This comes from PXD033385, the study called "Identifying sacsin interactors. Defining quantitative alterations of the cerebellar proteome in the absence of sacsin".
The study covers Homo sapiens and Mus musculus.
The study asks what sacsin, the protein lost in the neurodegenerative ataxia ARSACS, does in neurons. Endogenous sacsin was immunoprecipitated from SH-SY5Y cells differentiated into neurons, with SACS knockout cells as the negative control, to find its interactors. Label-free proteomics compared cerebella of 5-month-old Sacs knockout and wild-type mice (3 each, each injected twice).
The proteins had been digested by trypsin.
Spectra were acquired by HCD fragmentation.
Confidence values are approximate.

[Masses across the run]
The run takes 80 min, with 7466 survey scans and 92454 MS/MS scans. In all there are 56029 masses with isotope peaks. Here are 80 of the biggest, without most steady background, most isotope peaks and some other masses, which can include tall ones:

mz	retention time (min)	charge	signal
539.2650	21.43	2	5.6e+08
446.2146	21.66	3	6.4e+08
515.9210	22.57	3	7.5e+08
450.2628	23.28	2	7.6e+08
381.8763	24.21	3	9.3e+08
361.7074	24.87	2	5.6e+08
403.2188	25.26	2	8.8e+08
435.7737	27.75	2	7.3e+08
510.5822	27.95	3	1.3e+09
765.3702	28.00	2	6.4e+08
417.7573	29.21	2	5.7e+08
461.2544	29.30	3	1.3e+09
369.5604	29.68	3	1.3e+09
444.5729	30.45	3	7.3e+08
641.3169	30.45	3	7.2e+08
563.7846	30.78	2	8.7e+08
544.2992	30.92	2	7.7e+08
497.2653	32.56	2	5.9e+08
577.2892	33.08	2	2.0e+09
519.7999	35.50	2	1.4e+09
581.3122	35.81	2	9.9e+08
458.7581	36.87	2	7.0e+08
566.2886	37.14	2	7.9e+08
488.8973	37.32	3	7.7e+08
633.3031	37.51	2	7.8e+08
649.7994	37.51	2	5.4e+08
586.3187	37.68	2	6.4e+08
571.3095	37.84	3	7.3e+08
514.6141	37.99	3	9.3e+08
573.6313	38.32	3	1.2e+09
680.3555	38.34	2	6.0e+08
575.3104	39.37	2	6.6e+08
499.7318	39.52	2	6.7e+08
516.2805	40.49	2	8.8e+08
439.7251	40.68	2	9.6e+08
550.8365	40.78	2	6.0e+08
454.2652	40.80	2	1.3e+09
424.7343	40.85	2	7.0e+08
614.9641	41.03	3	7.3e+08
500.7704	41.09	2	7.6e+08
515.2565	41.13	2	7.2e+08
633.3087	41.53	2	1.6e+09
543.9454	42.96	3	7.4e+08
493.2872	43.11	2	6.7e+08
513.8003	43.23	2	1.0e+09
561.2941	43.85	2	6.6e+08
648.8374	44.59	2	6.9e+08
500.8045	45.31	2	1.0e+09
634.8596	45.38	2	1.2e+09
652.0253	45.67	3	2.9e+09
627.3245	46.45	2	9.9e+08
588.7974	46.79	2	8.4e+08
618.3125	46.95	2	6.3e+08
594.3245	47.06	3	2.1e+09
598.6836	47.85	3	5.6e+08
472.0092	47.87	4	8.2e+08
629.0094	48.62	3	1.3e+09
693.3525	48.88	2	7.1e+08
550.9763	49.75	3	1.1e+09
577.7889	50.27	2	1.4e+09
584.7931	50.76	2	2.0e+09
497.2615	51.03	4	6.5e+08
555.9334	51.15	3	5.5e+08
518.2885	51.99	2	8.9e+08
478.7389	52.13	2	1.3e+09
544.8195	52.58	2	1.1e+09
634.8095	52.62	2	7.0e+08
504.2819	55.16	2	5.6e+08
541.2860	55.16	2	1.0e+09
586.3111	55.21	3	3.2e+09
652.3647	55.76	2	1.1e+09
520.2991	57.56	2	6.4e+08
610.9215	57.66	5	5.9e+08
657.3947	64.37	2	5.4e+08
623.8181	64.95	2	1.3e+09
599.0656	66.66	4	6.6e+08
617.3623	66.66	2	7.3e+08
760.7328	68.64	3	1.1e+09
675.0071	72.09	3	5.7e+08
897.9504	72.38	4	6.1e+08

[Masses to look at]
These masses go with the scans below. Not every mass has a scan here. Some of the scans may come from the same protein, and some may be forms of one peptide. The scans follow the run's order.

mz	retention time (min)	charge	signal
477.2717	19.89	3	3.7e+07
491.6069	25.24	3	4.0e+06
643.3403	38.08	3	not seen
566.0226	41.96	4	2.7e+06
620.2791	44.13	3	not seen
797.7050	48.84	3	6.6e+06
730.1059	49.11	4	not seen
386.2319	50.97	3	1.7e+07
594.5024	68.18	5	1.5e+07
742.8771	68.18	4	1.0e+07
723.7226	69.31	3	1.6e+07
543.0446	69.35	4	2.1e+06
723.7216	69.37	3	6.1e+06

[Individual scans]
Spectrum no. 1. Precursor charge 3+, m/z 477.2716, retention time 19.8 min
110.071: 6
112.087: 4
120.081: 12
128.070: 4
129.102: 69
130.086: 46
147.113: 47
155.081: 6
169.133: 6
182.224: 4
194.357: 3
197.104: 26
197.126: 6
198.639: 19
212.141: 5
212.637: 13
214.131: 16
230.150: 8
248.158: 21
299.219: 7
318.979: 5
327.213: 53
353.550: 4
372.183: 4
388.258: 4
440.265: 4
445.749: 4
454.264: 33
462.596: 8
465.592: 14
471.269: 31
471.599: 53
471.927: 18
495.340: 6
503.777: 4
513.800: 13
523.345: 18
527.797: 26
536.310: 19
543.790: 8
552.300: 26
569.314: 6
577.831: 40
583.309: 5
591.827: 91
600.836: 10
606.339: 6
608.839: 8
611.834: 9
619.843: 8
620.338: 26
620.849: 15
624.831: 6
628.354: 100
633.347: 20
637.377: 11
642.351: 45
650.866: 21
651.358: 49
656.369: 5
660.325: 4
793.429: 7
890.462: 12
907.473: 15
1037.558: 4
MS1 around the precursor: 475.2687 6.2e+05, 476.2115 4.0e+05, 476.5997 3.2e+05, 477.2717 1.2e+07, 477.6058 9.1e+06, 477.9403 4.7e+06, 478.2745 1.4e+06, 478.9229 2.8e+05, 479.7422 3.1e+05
Marked peaks:
147.113  y(1)+
248.158  y(2)+
793.429  y(6)+
907.473  y(7)+
503.777  y(8)++
552.300  y(9)++
608.839  y(10)++
214.131  b(2)+
327.213  b(3)+
212.637  b(4)++
637.377  b(6)+
454.264  b(8)++
527.797  b(9)++
591.827  b(10)++
642.351  b(11)++
129.102  y(1)-H2O+
130.086  y(1)-NH3+
230.150  y(2)-H2O+
543.790  y(9)-NH3++
197.104  b(2)-NH3+
445.749  b(8)-NH3++
1037.558  b(9)-NH3+
583.309  b(10)-NH3++
633.347  b(11)-H2O++
299.219  a(3)+
471.269  parent-H2O+++
471.599  parent-NH3+++
112.087  imm. R-NH3
120.081  imm. F
Suggested sequence: GRIPVNNRFQTK (very high, 99%)
Protein: Dihydrolipoyl dehydrogenase, mitochondrial (Dld, O08749)

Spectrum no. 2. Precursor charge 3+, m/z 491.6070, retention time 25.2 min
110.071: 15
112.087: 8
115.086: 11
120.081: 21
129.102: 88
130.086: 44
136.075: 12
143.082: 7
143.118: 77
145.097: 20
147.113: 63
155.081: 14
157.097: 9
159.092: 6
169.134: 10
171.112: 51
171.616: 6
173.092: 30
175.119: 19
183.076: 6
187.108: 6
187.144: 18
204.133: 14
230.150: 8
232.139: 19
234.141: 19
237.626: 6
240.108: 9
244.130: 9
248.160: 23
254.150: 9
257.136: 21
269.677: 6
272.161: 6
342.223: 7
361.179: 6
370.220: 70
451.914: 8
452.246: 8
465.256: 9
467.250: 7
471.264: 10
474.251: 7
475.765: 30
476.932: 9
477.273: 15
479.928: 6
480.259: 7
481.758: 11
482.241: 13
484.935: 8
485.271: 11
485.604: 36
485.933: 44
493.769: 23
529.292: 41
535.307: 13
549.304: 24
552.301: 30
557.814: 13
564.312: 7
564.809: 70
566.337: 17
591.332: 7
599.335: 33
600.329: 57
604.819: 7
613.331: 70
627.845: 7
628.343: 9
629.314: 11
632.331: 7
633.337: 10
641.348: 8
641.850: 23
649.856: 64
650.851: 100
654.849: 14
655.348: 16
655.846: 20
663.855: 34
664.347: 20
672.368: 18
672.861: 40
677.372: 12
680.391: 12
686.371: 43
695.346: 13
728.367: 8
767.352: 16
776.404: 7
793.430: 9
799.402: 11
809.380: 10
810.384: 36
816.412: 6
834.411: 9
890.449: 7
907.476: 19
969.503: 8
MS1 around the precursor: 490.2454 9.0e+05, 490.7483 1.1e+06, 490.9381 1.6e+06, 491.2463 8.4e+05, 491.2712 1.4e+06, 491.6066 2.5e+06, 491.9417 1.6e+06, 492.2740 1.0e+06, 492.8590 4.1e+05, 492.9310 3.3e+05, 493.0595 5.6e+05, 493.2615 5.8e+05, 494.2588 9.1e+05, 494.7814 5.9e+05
Against scan 1, this peptide measures about 43.01 Da heavier. Recurring here: that scan's y(1)+, y(2)+, y(6)+, y(7)+ and y(9)++. Shifted by that mass, divided by the ion's charge: that scan's b(2)+ to 257.136, b(3)+ to 370.220, b(4)++ to 234.141, b(6)+ to 680.391, b(8)++ to 475.765.
Marked peaks:
147.113  y(1)+
248.160  y(2)+
793.430  y(6)+
907.476  y(7)+
552.301  y(9)++
257.136  b(2)+
370.220  b(3)+
234.141  b(4)++
566.337  b(5)+
680.391  b(6)+
475.765  b(8)++
549.304  b(9)++
613.331  b(10)++
663.855  b(11)++
129.102  y(1)-H2O+
130.086  y(1)-NH3+
230.150  y(2)-H2O+
890.449  y(7)-NH3+
600.329  y(10)-NH3++
240.108  b(2)-NH3+
467.250  b(8)-NH3++
604.819  b(10)-NH3++
654.849  b(11)-H2O++
655.348  b(11)-NH3++
342.223  a(3)+
485.604  parent-H2O+++
485.933  parent-NH3+++
112.087  imm. R-NH3
120.081  imm. F
655.846  b(11)-NH3++ 13C
Suggested sequence: (+43.01)-GRIPVNNRFQTK (high, 85%); or something unlisted (very low, 15%)
Protein: Dihydrolipoyl dehydrogenase, mitochondrial (Dld, O08749)

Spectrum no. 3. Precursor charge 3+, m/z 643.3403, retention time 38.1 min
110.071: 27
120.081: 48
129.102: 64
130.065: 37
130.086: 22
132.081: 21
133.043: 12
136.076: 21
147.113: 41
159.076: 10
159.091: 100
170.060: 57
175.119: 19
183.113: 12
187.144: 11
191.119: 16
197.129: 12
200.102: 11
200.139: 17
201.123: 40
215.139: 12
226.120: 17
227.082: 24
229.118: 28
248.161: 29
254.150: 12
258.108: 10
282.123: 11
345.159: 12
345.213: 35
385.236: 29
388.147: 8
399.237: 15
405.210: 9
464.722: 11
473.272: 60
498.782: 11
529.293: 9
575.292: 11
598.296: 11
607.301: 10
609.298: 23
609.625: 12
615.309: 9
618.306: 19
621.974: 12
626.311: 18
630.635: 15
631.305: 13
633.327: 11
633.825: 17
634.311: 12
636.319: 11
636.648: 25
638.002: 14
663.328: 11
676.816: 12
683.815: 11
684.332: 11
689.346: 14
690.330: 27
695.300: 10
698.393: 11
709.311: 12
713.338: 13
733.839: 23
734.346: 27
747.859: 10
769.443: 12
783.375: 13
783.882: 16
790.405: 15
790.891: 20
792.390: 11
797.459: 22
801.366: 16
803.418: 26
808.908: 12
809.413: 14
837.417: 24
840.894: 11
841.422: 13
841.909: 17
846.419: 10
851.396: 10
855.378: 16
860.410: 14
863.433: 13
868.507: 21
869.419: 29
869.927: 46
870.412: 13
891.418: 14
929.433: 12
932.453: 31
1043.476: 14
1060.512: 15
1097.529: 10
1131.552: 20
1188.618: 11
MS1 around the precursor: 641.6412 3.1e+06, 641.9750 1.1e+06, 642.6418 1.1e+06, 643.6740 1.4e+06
Marked peaks:
147.113  y(1)+
690.330  y(6)+
803.418  y(7)+
932.453  y(8)+
1060.512  y(9)+
1131.552  y(10)+
698.393  b(6)+
797.459  b(7)+
399.237  b(7)++
868.507  b(8)+
498.782  b(9)++
129.102  y(1)-H2O+
130.086  y(1)-NH3+
1043.476  y(9)-NH3+
607.301  y(11)-NH3++
Suggested sequence: KRENLGVAQEIDGLEEK (high, 90%)
Protein: Coiled-coil domain-containing protein 167 (Ccdc167, Q9D162)

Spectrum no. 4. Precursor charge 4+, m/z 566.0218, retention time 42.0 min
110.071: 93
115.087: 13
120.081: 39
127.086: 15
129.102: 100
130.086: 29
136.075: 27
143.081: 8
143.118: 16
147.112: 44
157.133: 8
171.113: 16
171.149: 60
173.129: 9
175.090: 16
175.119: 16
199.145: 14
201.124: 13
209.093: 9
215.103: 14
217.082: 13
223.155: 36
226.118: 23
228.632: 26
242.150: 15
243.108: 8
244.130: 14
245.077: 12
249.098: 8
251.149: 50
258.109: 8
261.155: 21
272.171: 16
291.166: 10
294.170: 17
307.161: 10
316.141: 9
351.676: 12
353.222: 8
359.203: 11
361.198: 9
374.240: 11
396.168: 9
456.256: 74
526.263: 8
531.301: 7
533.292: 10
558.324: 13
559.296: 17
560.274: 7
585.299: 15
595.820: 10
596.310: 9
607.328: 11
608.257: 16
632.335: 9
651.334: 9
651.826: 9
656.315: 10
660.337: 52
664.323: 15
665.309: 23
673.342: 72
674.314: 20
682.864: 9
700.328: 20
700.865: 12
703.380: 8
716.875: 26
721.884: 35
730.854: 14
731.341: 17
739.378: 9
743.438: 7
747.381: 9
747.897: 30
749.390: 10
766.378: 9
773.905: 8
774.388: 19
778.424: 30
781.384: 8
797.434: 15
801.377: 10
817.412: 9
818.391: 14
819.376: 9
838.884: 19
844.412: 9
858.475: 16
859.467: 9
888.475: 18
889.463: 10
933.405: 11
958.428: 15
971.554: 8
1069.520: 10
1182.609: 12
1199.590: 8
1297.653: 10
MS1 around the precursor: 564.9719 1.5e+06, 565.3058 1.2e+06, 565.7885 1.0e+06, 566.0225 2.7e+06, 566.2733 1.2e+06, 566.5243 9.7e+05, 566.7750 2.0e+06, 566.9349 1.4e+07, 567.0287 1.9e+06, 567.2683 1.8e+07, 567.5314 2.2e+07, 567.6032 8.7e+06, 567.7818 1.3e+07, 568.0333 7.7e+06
Marked peaks:
175.119  y(1)+
272.171  y(2)+
359.203  y(3)+
456.256  y(4)+
228.632  y(4)++
585.299  y(5)+
700.328  y(6)+
801.377  y(7)+
244.130  b(2)+
674.314  b(12)++
730.854  b(13)++
781.384  b(14)++
838.884  b(15)++
226.118  b(2)-H2O+
665.309  b(12)-H2O++
120.081  imm. F
Suggested sequence: DKDDLGPDRFSTLTDEPSPR (high, 90%)
Protein: GTPase-activating protein and VPS9 domain-containing protein 1 (Gapvd1, Q6PAR5)

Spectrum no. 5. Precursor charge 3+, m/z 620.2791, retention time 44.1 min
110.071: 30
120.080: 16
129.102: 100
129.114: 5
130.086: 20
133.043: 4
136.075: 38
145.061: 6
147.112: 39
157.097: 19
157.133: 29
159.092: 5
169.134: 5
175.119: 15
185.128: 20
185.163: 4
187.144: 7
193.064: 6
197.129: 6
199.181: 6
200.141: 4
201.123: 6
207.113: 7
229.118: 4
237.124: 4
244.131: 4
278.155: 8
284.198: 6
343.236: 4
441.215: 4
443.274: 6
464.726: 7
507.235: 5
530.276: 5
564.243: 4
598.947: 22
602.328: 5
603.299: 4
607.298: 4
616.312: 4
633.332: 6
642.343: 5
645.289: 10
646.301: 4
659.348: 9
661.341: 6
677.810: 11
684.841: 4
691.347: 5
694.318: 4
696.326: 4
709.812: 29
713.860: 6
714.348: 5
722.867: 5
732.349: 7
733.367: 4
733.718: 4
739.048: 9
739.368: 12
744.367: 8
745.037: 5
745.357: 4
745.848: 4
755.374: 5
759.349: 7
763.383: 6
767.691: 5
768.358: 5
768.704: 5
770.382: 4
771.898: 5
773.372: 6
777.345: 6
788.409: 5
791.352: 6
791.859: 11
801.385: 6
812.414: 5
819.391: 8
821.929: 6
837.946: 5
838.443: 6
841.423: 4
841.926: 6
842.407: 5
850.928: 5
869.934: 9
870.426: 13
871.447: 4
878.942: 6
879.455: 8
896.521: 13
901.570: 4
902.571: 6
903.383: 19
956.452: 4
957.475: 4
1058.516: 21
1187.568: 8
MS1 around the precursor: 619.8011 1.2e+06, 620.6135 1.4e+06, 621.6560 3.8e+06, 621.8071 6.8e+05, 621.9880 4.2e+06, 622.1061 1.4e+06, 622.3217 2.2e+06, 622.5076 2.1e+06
Marked peaks:
147.112  y(1)+
278.155  y(2)+
441.215  y(3)+
903.383  y(7)+
564.243  y(9)++
603.299  b(4)+
732.349  b(5)+
819.391  b(6)+
956.452  b(7)+
507.235  b(8)++
645.289  b(10)++
709.812  b(11)++
791.352  b(12)++
129.102  y(1)-H2O+
130.086  y(1)-NH3+
714.348  b(5)-H2O+
801.385  b(6)-H2O+
598.947  parent-CH4SO+++
110.071  imm. H
120.080  imm. F
129.114  imm. R
136.075  imm. Y
159.092  imm. W
791.859  b(12)++ 13C
Suggested sequence: WRLM(+15.99)ESHGFEEYMK (very high, 99%)
Protein: Fatty acid-binding protein 5 (Fabp5, Q05816)

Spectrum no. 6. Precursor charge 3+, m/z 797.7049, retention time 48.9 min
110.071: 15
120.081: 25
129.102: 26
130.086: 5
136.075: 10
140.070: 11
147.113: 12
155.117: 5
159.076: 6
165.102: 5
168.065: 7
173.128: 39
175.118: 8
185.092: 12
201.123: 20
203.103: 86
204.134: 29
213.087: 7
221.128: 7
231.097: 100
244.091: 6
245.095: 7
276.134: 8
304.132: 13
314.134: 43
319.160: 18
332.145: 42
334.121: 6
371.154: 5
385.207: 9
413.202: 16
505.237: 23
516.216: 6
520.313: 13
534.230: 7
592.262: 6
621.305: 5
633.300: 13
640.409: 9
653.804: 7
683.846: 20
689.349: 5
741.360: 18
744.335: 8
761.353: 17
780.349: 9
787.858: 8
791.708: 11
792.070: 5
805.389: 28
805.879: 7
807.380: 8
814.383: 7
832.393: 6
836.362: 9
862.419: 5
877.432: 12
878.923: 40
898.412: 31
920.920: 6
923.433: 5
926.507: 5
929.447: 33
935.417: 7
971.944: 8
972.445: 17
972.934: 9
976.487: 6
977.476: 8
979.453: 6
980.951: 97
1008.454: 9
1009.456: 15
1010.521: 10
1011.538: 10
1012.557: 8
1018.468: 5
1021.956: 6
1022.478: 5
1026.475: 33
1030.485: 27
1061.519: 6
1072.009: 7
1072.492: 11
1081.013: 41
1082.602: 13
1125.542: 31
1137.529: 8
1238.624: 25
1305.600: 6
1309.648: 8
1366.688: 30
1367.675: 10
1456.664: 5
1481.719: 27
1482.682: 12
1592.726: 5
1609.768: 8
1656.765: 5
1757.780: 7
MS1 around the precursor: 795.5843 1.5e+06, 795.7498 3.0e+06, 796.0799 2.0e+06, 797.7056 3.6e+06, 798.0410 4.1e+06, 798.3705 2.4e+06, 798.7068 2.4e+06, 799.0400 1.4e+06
Marked peaks:
147.113  y(1)+
204.134  y(2)+
319.160  y(3)+
505.237  y(4)+
633.300  y(5)+
761.353  y(6)+
898.412  y(7)+
1026.475  y(8)+
1125.542  y(9)+
1238.624  y(10)+
1366.688  y(12)+
683.846  y(12)++
1481.719  y(13)+
741.360  y(13)++
1609.768  y(14)+
805.389  y(14)++
878.923  y(15)++
929.447  y(16)++
980.951  y(17)++
1030.485  y(18)++
1081.013  y(19)++
231.097  b(2)+
332.145  b(3)+
129.102  y(1)-H2O+
130.086  y(1)-NH3+
744.335  y(6)-NH3+
1008.454  y(8)-H2O+
1009.456  y(8)-NH3+
971.944  y(17)-H2O++
972.445  y(17)-NH3++
1072.009  y(19)-H2O++
1072.492  y(19)-NH3++
213.087  b(2)-H2O+
314.134  b(3)-H2O+
413.202  b(4)-H2O+
516.216  b(5)-H2O+
935.417  b(17)-NH3++
203.103  a(2)+
791.708  parent-H2O+++
173.128  internal TV-CO
201.123  internal TV
244.091  internal QD
276.134  internal FQ
304.132  internal TVC
110.071  imm. H
120.081  imm. F
Suggested sequence: TETVCTFQDGALVQHQQWDGK (very high, 99%)
Protein: Fatty acid-binding protein 5 (Fabp5, Q05816)

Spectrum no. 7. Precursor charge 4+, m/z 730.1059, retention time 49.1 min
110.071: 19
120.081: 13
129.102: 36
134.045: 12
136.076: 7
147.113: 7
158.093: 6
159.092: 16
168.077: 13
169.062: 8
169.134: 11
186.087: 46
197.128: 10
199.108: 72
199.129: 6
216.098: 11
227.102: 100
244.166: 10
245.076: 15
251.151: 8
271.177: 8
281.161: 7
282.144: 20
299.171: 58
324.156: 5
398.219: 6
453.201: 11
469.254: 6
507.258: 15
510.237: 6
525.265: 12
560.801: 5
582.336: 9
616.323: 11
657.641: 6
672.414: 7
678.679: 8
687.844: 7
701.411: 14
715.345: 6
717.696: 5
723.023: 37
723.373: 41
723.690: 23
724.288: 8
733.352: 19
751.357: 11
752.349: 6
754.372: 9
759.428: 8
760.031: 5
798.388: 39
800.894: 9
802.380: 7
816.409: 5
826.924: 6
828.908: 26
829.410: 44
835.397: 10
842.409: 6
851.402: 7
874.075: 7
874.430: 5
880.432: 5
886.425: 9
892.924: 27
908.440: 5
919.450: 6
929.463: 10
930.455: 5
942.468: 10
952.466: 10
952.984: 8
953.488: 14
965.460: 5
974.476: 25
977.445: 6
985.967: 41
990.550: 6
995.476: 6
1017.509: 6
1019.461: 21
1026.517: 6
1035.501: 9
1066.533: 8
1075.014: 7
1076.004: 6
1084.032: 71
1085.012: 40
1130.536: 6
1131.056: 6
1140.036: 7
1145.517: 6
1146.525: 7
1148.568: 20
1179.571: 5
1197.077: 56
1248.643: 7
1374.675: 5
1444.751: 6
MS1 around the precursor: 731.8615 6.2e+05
Marked peaks:
134.045  y(1)+
1019.461  y(9)+
510.237  y(9)++
842.409  y(14)++
892.924  y(15)++
985.967  y(16)++
657.641  y(16)+++
1035.501  y(17)++
1084.032  y(18)++
723.023  y(18)+++
1148.568  y(19)++
1197.077  y(20)++
798.388  y(20)+++
930.455  y(24)+++
186.087  b(2)+
299.171  b(3)+
525.265  b(5)+
751.357  b(7)+
245.076  y(2)-H2O+
453.201  y(8)-NH3++
977.445  y(16)-NH3++
1075.014  y(18)-H2O++
1140.036  y(19)-NH3++
168.077  b(2)-H2O+
169.062  b(2)-NH3+
281.161  b(3)-H2O+
282.144  b(3)-NH3+
507.258  b(5)-H2O+
733.352  b(7)-H2O+
929.463  b(9)-H2O+
158.093  a(2)+
271.177  a(3)+
723.373  a(7)+
169.134  internal PV-CO
197.128  internal PV
199.108  internal PE-CO
227.102  internal PE
251.151  internal LH
324.156  internal PEP
110.071  imm. H
136.076  imm. Y
159.092  imm. W
Suggested sequence: QGLPEPEPVWTEERLHPAKPYAEED (very high, 99%)
Protein: Leucine zipper protein 1 (Luzp1, Q8R4U7)

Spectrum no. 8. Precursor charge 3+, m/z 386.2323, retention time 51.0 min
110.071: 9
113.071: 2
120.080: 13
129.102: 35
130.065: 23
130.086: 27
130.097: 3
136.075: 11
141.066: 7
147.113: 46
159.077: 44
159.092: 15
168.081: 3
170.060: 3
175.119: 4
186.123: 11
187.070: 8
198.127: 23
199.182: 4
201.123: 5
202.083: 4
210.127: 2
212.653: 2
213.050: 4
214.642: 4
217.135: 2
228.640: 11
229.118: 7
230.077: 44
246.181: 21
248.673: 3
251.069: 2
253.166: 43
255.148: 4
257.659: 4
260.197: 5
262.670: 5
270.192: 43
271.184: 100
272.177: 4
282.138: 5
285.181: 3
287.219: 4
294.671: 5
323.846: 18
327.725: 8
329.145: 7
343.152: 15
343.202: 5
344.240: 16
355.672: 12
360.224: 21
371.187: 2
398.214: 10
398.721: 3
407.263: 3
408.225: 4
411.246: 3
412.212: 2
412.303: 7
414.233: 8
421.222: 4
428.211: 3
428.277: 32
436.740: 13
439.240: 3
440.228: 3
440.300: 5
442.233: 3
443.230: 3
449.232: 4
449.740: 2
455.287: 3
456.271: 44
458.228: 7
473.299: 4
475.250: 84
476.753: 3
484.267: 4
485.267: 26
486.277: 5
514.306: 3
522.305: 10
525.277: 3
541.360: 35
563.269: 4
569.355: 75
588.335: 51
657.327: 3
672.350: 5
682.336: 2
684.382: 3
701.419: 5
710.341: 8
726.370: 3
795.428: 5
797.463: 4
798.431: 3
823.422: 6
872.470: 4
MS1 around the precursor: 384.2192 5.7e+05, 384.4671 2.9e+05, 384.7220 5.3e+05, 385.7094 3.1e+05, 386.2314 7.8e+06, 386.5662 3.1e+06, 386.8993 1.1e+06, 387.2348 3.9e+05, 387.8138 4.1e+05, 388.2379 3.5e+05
Marked peaks:
147.113  y(1)+
246.181  y(2)+
360.224  y(3)+
475.250  y(4)+
588.335  y(5)+
294.671  y(5)++
701.419  y(6)+
522.305  y(8)++
270.192  b(2)+
456.271  b(3)+
228.640  b(3)++
569.355  b(4)+
285.181  b(4)++
797.463  b(6)+
129.102  y(1)-H2O+
130.086  y(1)-NH3+
458.228  y(4)-NH3+
253.166  b(2)-NH3+
439.240  b(3)-NH3+
428.277  a(3)+
541.360  a(4)+
201.123  internal LD-CO
202.083  internal DN-CO
229.118  internal LD
230.077  internal DN
329.145  internal DNV
159.092  imm. W
Suggested sequence: LRWLLDNVK (very high, 99%)
Protein: Glycerol kinase (Gk, Q64516)

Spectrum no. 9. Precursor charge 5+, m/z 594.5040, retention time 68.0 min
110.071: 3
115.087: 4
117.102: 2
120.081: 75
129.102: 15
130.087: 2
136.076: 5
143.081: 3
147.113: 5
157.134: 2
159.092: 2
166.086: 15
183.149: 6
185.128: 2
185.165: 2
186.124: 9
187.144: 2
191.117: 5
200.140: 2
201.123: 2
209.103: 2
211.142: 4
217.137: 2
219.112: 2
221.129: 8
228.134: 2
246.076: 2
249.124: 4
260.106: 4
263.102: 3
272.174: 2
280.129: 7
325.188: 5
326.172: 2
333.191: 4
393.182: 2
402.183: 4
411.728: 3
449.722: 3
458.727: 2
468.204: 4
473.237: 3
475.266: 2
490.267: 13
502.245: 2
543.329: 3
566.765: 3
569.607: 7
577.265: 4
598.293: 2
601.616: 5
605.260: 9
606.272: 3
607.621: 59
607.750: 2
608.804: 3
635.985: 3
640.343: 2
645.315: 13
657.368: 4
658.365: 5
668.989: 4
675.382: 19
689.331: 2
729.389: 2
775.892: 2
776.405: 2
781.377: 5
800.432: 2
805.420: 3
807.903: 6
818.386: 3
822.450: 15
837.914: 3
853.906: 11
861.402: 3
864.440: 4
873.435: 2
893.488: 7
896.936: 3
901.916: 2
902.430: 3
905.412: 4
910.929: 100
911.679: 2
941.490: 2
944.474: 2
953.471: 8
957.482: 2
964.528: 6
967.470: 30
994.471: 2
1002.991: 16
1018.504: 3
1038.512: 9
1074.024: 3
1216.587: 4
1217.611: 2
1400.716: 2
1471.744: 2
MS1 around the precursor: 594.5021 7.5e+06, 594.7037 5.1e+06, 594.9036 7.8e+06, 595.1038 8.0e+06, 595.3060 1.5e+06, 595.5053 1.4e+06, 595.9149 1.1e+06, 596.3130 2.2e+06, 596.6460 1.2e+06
Marked peaks:
166.086  y(1)+
280.129  y(2)+
490.267  y(4)+
675.382  y(6)+
822.450  y(7)+
411.728  y(7)++
893.488  y(8)+
964.528  y(9)+
260.106  b(2)+
468.204  b(4)+
605.260  b(5)+
402.183  b(7)++
458.727  b(8)++
502.245  b(9)++
566.765  b(10)++
818.386  b(14)++
853.906  b(15)++
569.607  b(15)+++
910.929  b(16)++
607.621  b(16)+++
967.470  b(17)++
645.315  b(17)+++
1002.991  b(18)++
668.989  b(18)+++
1038.512  b(19)++
1074.024  b(20)++
263.102  y(2)-NH3+
473.237  y(4)-NH3+
805.420  y(7)-NH3+
1018.504  y(19)-NH3++
393.182  b(7)-H2O++
449.722  b(8)-H2O++
901.916  b(16)-H2O++
994.471  b(18)-NH3++
577.265  a(5)+
115.087  internal AA-CO
143.081  internal AA
157.134  internal LA-CO
183.149  internal PI-CO
185.128  internal LA
186.124  internal GK
191.117  internal AF-CO
200.140  internal NL-CO
201.123  internal LS
209.103  internal HA
211.142  internal PI
219.112  internal AF
228.134  internal NL
325.188  internal PIN
333.191  internal FGK
110.071  imm. H
120.081  imm. F
Suggested sequence: VC(+57.02)HAHPTLSEAFREANLAAAFGKPINF (very high, 99%)
Protein: Dihydrolipoyl dehydrogenase, mitochondrial (Dld, O08749)

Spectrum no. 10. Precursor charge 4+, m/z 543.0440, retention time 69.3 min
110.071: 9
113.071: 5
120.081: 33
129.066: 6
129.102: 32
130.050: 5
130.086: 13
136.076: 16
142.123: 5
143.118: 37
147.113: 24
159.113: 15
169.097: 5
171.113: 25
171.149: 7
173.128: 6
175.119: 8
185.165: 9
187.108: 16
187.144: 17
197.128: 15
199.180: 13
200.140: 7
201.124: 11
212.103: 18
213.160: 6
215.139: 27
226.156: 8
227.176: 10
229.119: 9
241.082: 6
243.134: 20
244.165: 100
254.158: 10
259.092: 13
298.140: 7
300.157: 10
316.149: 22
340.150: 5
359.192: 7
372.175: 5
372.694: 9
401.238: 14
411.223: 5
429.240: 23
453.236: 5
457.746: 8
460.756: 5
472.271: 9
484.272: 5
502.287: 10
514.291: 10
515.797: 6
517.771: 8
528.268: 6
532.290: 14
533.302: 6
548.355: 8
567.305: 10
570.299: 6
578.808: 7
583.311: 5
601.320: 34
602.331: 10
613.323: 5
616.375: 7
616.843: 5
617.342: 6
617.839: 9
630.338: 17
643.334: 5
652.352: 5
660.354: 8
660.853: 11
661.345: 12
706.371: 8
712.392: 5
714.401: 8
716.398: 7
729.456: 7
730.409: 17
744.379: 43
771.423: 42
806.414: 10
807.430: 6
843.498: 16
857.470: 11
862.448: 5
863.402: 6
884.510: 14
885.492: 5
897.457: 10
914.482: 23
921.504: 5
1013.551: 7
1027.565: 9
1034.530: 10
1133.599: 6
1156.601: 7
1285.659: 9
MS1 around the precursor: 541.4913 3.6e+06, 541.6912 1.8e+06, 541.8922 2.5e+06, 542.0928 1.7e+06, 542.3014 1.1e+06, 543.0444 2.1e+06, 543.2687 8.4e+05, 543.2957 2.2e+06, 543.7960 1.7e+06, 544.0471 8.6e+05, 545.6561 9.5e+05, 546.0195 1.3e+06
Marked peaks:
147.113  y(1)+
244.165  y(2)+
359.192  y(3)+
472.271  y(4)+
601.320  y(5)+
714.401  y(6)+
771.423  y(7)+
884.510  y(8)+
1013.551  y(9)+
254.158  b(2)+
630.338  b(5)+
744.379  b(6)+
372.694  b(6)++
857.470  b(7)+
429.240  b(7)++
914.482  b(8)+
457.746  b(8)++
1027.565  b(9)+
514.291  b(9)++
1156.601  b(10)+
578.808  b(10)++
1285.659  b(11)+
643.334  b(11)++
129.102  y(1)-H2O+
130.086  y(1)-NH3+
226.156  y(2)-H2O+
583.311  y(5)-H2O+
484.272  b(4)-H2O+
897.457  b(8)-NH3+
570.299  b(10)-NH3++
143.118  internal LG-CO
171.113  internal LG
201.124  internal LD-CO
215.139  internal LE-CO
229.119  internal LD
241.082  internal EE-H2O
243.134  internal LE
259.092  internal EE
300.157  internal GLE
372.175  internal LEE
120.081  imm. F
Suggested sequence: RPFTQNLGLEELGIELDPK (very high, 99%)
Protein: Dihydrolipoyl dehydrogenase, mitochondrial (Dld, O08749)

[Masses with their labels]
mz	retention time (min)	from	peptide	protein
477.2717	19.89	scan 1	GRIPVNNRFQTK	Dld
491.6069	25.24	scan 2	(+43.01)-GRIPVNNRFQTK	Dld
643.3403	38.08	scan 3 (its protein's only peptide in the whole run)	KRENLGVAQEIDGLEEK	Ccdc167 (rests on one peptide)
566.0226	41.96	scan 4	DKDDLGPDRFSTLTDEPSPR	Gapvd1
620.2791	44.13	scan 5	WRLM(+15.99)ESHGFEEYMK	Fabp5
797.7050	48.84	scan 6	TETVCTFQDGALVQHQQWDGK	Fabp5
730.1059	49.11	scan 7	QGLPEPEPVWTEERLHPAKPYAEED	Luzp1
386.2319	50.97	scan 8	LRWLLDNVK	Gk
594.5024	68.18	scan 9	VC(+57.02)HAHPTLSEAFREANLAAAFGKPINF	Dld
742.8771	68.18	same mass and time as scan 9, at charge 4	VC(+57.02)HAHPTLSEAFREANLAAAFGKPINF	Dld
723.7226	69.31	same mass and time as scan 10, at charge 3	RPFTQNLGLEELGIELDPK	Dld
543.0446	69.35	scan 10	RPFTQNLGLEELGIELDPK	Dld
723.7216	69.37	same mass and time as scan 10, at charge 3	RPFTQNLGLEELGIELDPK	Dld

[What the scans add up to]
- Scans 1, 2, 9 and 10: 3 peptides of Dihydrolipoyl dehydrogenase, mitochondrial (Dld, O08749). These scans cover residues 316-346 and 483-509 of its 509 residues.
- Scans 5 and 6: 2 peptides of Fatty acid-binding protein 5 (Fabp5, Q05816). These scans cover residues 11-24 and 83-103 of its 135 residues.